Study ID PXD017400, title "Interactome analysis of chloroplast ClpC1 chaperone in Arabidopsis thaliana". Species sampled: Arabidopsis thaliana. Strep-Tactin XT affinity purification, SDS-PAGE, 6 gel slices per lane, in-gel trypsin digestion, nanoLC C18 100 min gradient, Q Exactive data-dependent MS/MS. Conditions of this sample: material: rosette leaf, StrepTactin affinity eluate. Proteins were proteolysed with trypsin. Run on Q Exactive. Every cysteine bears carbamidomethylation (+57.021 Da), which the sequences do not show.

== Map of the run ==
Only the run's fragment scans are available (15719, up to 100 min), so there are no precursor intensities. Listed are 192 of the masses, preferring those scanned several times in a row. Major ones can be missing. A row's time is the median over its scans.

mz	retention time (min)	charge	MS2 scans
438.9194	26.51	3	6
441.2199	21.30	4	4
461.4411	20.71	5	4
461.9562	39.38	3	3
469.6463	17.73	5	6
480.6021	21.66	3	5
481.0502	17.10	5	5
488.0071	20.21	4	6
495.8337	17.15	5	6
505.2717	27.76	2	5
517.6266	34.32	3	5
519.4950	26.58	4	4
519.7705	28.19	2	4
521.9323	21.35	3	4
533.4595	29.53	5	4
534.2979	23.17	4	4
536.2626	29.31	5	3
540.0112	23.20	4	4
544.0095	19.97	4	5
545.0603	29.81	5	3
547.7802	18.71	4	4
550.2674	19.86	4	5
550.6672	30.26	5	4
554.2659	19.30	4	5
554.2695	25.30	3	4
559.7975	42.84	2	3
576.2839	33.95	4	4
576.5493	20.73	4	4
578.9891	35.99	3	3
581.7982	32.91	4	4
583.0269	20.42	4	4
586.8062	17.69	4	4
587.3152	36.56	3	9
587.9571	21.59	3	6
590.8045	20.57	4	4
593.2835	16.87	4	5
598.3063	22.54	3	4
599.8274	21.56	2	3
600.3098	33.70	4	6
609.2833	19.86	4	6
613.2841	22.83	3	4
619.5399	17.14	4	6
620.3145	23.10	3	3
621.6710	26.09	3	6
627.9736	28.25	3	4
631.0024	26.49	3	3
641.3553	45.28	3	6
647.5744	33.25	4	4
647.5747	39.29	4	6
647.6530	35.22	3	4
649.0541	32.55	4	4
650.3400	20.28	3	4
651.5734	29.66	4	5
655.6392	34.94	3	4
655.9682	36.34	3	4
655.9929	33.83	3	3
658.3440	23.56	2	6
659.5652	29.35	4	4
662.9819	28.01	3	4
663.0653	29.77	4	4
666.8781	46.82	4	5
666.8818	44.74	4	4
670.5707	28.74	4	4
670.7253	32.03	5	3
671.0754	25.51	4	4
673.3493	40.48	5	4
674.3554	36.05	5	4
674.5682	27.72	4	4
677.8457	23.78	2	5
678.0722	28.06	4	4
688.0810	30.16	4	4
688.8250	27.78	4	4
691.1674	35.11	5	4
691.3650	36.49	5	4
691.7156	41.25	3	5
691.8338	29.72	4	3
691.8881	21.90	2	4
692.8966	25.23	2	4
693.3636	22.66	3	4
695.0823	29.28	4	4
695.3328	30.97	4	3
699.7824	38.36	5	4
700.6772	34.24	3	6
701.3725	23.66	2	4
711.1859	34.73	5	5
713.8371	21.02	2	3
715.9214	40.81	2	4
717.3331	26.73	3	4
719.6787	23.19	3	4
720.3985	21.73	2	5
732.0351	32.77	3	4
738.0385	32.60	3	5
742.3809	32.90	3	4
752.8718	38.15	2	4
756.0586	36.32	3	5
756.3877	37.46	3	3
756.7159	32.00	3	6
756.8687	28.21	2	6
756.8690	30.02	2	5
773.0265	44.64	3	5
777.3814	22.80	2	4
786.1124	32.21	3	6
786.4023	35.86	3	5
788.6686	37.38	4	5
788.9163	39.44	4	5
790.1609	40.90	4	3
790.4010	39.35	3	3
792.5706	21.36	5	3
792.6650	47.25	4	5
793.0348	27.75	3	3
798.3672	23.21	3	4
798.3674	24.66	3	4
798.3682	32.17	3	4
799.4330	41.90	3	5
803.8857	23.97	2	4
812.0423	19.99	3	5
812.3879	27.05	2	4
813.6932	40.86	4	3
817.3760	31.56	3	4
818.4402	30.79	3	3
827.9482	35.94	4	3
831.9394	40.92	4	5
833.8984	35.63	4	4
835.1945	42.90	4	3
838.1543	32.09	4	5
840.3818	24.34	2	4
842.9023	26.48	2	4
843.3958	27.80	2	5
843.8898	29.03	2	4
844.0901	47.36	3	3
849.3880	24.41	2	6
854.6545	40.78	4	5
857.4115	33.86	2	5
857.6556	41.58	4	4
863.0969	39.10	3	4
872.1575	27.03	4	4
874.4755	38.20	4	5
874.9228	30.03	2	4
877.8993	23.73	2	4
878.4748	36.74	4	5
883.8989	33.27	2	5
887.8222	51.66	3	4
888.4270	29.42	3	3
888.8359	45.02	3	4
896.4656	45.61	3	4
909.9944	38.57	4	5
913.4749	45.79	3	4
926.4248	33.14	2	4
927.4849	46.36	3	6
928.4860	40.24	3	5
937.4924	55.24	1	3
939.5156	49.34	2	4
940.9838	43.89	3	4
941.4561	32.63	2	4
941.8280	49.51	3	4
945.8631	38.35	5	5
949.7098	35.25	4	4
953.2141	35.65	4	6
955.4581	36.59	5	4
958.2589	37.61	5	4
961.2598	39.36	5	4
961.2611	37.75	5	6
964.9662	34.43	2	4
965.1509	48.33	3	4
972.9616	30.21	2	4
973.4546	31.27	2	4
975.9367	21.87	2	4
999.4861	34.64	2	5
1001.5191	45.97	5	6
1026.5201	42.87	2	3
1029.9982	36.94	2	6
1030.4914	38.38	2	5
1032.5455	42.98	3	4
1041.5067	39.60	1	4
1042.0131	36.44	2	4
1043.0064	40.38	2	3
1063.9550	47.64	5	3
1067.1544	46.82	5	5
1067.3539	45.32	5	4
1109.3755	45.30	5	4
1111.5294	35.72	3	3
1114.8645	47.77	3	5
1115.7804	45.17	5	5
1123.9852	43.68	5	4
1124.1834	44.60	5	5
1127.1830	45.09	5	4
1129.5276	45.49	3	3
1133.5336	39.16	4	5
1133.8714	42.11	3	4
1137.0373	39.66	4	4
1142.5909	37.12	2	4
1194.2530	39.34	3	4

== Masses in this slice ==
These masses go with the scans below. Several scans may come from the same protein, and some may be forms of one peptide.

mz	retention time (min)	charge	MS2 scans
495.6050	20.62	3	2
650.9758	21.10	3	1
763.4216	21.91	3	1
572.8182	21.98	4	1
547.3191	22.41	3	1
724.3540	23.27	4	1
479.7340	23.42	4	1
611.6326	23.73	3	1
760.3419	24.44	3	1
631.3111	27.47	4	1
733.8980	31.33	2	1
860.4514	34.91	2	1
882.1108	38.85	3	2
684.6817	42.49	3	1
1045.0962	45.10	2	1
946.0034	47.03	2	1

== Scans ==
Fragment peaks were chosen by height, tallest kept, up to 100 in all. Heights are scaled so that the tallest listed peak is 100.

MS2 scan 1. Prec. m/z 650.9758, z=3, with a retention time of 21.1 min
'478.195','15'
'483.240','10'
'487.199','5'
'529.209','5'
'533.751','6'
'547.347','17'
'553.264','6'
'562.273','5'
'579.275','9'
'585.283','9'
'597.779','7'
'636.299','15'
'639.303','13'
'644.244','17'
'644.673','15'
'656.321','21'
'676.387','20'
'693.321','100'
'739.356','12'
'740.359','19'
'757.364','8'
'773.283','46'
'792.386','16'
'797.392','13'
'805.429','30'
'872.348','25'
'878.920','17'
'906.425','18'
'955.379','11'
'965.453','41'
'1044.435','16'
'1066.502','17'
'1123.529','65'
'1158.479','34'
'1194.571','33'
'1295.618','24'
Labelled peaks: 547.347 -> y4; 676.387 -> y5; 805.429 -> y6; 965.453 -> y7; 483.240 -> y7 2+; 1066.502 -> y8; 533.751 -> y8 2+; 1123.529 -> y9; 562.273 -> y9 2+; 1194.571 -> y10; 597.779 -> y10 2+; 1295.618 -> y11; 797.392 -> y14 2+; 878.920 -> y15 2+; 585.283 -> b5; 656.321 -> b6; 757.364 -> b7; 553.264 -> y9-H2O 2+; 639.303 -> y11-H2O 2+; 739.356 -> b7-H2O
Proposed sequence: GHYLNATAGTCEEMIKR - 0.45 or GHYLNATAGTCEEMLKR - 0.45
I/L variants: identical fragment masses.
Source protein: Ribulose bisphosphate carboxylase large chain (rbcL, O03042) (or a close relative)

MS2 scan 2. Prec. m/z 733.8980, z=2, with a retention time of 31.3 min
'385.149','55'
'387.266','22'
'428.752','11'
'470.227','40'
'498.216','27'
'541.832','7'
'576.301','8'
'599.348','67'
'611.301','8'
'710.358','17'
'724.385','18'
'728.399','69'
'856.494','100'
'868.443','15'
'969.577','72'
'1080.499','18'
Labelled peaks: 387.266 -> y3; 599.348 -> y5; 728.399 -> y6; 856.494 -> y7; 428.752 -> y7 2+; 969.577 -> y8; 541.832 -> y9 2+; 498.216 -> b5; 611.301 -> b6; 868.443 -> b8; 470.227 -> a5
Proposed sequence: (-17.03)-QSADILKEPDVIR - 0.99
Source protein: Protein EXPORTIN 1B (XPO1B, F4IZR5)

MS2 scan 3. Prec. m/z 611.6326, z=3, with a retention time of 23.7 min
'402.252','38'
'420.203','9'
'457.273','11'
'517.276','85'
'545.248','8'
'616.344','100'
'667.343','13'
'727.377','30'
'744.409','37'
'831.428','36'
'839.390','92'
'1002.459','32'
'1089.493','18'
Labelled peaks: 402.252 -> y3; 517.276 -> y4; 616.344 -> y5; 744.409 -> y6; 831.428 -> y7; 667.343 -> b6; 839.390 -> b8; 420.203 -> b8 2+; 1002.459 -> b9; 1089.493 -> b10; 545.248 -> b10 2+; 727.377 -> y6-NH3
Proposed sequence: LLHSDTGDYSQVDLNR - 0.90
Source protein: Glutamyl-tRNA(Gln) amidotransferase subunit B, chloroplastic/mitochondrial (GATB, Q9FV81)

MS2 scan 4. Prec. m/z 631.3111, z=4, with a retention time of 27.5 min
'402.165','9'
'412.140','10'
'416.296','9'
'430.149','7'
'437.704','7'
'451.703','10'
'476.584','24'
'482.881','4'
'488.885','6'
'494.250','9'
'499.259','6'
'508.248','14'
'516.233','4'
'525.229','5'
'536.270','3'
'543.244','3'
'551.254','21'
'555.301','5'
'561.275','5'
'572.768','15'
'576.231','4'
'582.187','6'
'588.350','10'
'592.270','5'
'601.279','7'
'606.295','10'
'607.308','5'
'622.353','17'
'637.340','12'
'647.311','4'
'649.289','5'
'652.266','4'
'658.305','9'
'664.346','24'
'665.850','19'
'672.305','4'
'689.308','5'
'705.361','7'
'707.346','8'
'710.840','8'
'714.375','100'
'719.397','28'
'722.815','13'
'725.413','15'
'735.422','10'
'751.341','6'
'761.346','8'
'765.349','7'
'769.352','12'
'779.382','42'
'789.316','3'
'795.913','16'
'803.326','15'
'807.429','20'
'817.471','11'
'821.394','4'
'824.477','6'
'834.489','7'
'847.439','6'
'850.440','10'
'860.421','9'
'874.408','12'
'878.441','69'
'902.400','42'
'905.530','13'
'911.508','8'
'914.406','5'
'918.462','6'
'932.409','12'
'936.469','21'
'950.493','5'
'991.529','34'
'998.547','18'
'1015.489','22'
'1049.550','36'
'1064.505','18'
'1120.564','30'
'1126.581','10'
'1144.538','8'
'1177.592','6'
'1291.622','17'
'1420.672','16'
Labelled peaks: 416.296 -> y3; 588.350 -> y5; 725.413 -> y6; 824.477 -> y7; 911.508 -> y8; 998.547 -> y9; 1126.581 -> y10; 637.340 -> y11 2+; 665.850 -> y12 2+; 714.375 -> y13 2+; 476.584 -> y13 3+; 795.913 -> y14 2+; 606.295 -> b6; 769.352 -> b7; 932.409 -> b8; 705.361 -> y13-H2O 2+; 1120.564 -> y20-H2O 2+; 751.341 -> b7-H2O; 914.406 -> b8-H2O
Proposed sequence: YTGGQVYYYPGFQSSVHGDKLR - 0.99
Source protein: Protein transport protein SEC24 A (SEC24A, Q9SFU0)

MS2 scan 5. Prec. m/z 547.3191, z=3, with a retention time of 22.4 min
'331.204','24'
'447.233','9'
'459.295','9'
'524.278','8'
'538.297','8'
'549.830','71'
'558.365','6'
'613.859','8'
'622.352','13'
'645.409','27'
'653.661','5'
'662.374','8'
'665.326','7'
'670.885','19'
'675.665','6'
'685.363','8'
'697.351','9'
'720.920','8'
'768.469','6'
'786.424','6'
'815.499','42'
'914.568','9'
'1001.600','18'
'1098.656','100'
Labelled peaks: 459.295 -> y4; 558.365 -> y5; 815.499 -> y8; 914.568 -> y9; 1001.600 -> y10; 1098.656 -> y11; 549.830 -> y11 2+; 613.859 -> y13 2+; 670.885 -> y14 2+; 662.374 -> y14-NH3 2+; 524.278 -> b6-H2O
Proposed sequence: VTVNGAPSVGISVKPSK - 0.99
Source protein: Subtilisin-like protease SBT1.8 (SBT1.8, Q9ZUF6)

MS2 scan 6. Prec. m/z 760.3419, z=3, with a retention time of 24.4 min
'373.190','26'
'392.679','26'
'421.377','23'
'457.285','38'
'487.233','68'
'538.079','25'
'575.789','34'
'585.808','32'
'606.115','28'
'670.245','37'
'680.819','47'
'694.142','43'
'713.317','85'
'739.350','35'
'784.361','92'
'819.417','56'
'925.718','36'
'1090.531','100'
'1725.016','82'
Labelled peaks: 819.417 -> y7; 1090.531 -> y10; 373.190 -> b3; 487.233 -> b4; 713.317 -> b6; 784.361 -> b7; 392.679 -> b7 2+
Proposed sequence: RSENPEAM(+15.99)EEDGVDEVSEIK - 0.90
Source protein: Cell division control protein 48 homolog A (CDC48A, P54609)

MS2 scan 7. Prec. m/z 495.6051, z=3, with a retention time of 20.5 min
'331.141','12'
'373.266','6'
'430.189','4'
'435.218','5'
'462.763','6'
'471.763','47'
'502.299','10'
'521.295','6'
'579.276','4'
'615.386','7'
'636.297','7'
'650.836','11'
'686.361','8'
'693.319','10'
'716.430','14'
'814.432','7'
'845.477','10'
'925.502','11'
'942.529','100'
Labelled peaks: 942.529 -> y9; 471.763 -> y9 2+; 521.295 -> y10 2+; 686.361 -> y13 2+; 925.502 -> y9-NH3; 462.763 -> y9-H2O 2+
Proposed sequence: INSEVVNISLPDGK - 0.55 or none of these - 0.45
Source protein: Wall-associated receptor kinase-like 6 (WAKL6, Q8GXQ3), if the peptide is right

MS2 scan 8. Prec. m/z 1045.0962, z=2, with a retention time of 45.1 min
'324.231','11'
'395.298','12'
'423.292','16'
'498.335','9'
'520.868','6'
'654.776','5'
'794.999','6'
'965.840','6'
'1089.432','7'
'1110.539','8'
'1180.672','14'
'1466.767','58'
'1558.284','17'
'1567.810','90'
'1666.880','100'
Labelled peaks: 498.335 -> y4; 1180.672 -> y10; 1466.767 -> y13; 1567.810 -> y14; 1666.880 -> y15; 423.292 -> b4; 324.231 -> PLI internal
Proposed sequence: VPLIVTGNDFSTLYAPLIR - 0.90
Source protein: Ribulose bisphosphate carboxylase/oxygenase activase, chloroplastic (At1g73110, A0A5S9WTY3)

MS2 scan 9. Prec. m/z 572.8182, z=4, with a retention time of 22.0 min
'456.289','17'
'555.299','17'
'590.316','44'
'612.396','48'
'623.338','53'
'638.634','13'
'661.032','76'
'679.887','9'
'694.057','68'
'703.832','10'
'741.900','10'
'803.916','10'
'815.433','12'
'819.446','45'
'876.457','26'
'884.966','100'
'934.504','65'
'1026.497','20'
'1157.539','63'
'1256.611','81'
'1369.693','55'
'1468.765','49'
Labelled peaks: 612.396 -> y5; 819.446 -> y15 2+; 884.966 -> y16 2+; 590.316 -> y16 3+; 934.504 -> y17 2+; 623.338 -> y17 3+; 661.032 -> y18 3+; 694.057 -> y19 3+; 876.457 -> y16-NH3 2+
Proposed sequence: AHVIVMGATNRPNSIDPALRR - 0.90
Source protein: Cell division control protein 48 homolog A (CDC48A, P54609) (or a close relative)

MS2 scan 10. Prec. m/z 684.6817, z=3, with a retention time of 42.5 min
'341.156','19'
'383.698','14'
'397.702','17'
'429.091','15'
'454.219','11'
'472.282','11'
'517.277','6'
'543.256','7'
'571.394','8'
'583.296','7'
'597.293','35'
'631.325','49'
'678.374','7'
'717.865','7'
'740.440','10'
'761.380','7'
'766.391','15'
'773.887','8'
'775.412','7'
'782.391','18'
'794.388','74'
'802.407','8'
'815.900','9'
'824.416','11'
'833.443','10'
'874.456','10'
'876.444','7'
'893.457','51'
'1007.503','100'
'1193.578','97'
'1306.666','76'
Labelled peaks: -
Proposed sequence: no peptide assigned

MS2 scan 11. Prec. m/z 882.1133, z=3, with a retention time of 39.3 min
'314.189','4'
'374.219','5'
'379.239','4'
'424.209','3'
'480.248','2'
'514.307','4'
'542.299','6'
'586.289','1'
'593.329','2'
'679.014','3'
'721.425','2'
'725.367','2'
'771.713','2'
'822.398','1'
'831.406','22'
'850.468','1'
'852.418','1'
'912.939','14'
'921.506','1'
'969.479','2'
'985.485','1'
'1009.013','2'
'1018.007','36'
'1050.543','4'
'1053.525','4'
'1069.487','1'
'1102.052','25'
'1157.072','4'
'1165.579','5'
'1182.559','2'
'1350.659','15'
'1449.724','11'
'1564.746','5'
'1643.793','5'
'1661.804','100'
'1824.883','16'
Labelled peaks: -
Proposed sequence: unidentified

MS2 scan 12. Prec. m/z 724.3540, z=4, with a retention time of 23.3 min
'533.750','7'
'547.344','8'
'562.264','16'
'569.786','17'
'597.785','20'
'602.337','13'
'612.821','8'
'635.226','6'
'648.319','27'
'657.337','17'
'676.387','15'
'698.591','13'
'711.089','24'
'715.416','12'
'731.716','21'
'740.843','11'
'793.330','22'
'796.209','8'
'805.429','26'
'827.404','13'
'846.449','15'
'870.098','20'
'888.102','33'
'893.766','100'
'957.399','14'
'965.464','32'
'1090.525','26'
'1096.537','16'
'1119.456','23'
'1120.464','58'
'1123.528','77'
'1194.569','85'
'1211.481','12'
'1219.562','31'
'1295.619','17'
Labelled peaks: 547.344 -> y4; 676.387 -> y5; 805.429 -> y6; 965.464 -> y7; 533.750 -> y8 2+; 1123.528 -> y9; 562.264 -> y9 2+; 1194.569 -> y10; 597.785 -> y10 2+; 1295.619 -> y11; 648.319 -> y11 2+; 740.843 -> y13 2+; 1096.537 -> y19 2+; 870.098 -> y23 3+; 893.766 -> y24 3+; 569.786 -> b11 2+
Proposed sequence: SQAETGEIKGHYLNATAGTCEEMIKR - 0.50 or SQAETGEIKGHYLNATAGTCEEMLKR - 0.50
I/L variants: identical fragment masses.
Source protein: Ribulose bisphosphate carboxylase large chain (rbcL, O03042)

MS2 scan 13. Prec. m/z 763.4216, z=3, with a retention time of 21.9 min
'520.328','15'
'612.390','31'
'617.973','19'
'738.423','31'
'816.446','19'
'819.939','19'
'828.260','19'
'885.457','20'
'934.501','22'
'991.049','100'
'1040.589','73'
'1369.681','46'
Labelled peaks: 612.390 -> y5; 934.501 -> y17 2+; 991.049 -> y18 2+; 1040.589 -> y19 2+; 520.328 -> b5
Proposed sequence: AHVIVMGATNRPNSIDPALRR - 0.90
Source protein: Cell division control protein 48 homolog A (CDC48A, P54609) (or a close relative)

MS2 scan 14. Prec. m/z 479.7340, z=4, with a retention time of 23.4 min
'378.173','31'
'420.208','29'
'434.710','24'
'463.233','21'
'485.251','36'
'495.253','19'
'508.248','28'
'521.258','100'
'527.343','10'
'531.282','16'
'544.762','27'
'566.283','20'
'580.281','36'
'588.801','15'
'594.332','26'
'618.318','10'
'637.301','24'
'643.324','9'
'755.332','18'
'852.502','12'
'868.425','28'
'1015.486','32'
Labelled peaks: 485.251 -> y3; 643.324 -> y5; 463.233 -> b8 2+; 544.762 -> b9 2+; 580.281 -> b10 2+; 637.301 -> b11 2+
Proposed sequence: DREDRPGVYANSAYFR - 0.90
Source protein: Cytosolic sulfotransferase 18 (SOT18, Q9C9C9)

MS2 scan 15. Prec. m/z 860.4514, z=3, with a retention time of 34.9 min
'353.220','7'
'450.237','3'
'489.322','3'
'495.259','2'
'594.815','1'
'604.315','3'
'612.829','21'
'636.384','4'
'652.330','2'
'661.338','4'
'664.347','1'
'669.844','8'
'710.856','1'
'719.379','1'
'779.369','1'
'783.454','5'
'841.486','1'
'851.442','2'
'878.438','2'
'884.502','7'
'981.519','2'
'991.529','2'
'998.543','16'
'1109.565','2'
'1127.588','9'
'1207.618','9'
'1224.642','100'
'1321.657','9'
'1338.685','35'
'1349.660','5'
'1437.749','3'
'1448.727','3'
Labelled peaks: 1127.588 -> b10; 1224.642 -> b11; 612.829 -> b11 2+; 1338.685 -> b13; 669.844 -> b13 2+; 1437.749 -> b14; 719.379 -> b14 2+; 981.519 -> b19 2+; 1109.565 -> b10-H2O; 1207.618 -> b11-NH3; 604.315 -> b11-NH3 2+; 1321.657 -> b13-NH3; 661.338 -> b13-NH3 2+
Proposed sequence: GARMHASFIRPGGVAQDLPLGLCR - 0.45 or none of these - 0.55
Source protein: NADH dehydrogenase [ubiquinone] iron-sulfur protein 2 (NAD7, P93306), if the peptide is right

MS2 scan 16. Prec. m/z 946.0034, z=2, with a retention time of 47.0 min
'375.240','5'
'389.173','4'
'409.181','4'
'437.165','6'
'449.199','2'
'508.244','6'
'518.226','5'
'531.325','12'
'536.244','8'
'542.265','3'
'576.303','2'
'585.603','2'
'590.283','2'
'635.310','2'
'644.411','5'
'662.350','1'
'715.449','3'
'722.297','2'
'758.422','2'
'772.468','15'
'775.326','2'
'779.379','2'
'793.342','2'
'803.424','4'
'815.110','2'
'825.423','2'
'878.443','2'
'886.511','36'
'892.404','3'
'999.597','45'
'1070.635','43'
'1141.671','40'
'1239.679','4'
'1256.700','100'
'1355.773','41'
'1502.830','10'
Labelled peaks: 375.240 -> y3; 531.325 -> y5; 644.411 -> y6; 715.449 -> y7; 772.468 -> y8; 886.511 -> y9; 999.597 -> y10; 1070.635 -> y11; 1141.671 -> y12; 1256.700 -> y13; 1355.773 -> y14; 1502.830 -> y15; 389.173 -> b4; 536.244 -> b5; 635.310 -> b6; 892.404 -> b9; 1239.679 -> y13-NH3; 518.226 -> b5-H2O; 508.244 -> a5; 437.165 -> SSDF internal
Proposed sequence: VSSDFVDAALNGAIGVISR - 0.99
Source protein: Clustered mitochondria protein homolog (AT9943_LOCUS13402, A0A7G2EQQ3)

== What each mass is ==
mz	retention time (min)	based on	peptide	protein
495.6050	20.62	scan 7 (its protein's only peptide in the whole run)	INSEVVNISLPDGK (uncertain)	WAKL6, if the peptide is right (rests on one peptide)
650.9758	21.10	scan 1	GHYLNATAGTCEEMIKR (I or L uncertain)	rbcL (or a close relative)
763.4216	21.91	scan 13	AHVIVMGATNRPNSIDPALRR	CDC48A (or a close relative)
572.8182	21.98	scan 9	AHVIVMGATNRPNSIDPALRR	CDC48A (or a close relative)
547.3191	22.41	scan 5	VTVNGAPSVGISVKPSK	SBT1.8
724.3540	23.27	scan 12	SQAETGEIKGHYLNATAGTCEEMIKR (I or L uncertain)	rbcL
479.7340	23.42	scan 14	DREDRPGVYANSAYFR	SOT18
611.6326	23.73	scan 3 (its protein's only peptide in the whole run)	LLHSDTGDYSQVDLNR	GATB (rests on one peptide)
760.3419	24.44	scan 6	RSENPEAM(+15.99)EEDGVDEVSEIK	CDC48A
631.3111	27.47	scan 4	YTGGQVYYYPGFQSSVHGDKLR	SEC24A
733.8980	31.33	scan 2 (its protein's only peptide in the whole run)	(-17.03)-QSADILKEPDVIR	XPO1B (rests on one peptide)
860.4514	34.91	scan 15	GARMHASFIRPGGVAQDLPLGLCR (only a guess)	NAD7, if the peptide is right
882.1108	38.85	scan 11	not assigned	-
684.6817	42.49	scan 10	not assigned	-
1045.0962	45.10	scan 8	VPLIVTGNDFSTLYAPLIR	Ribulose bisphosphate carboxylase/oxygenase activase, chloroplastic (A0A5S9WTY3)
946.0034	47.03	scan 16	VSSDFVDAALNGAIGVISR	Clustered mitochondria protein homolog (A0A7G2EQQ3)

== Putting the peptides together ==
- Scans 1 and 12: 2 peptides of Ribulose bisphosphate carboxylase large chain (rbcL, O03042). These scans cover residues 228-253 of its 479 residues. 1 of the peptides could also come from a close relative.
- Scans 6, 9 and 13: 2 peptides of Cell division control protein 48 homolog A (CDC48A, P54609). These scans cover residues 342-362 and 717-736 of its 809 residues. 1 of the peptides could also come from a close relative.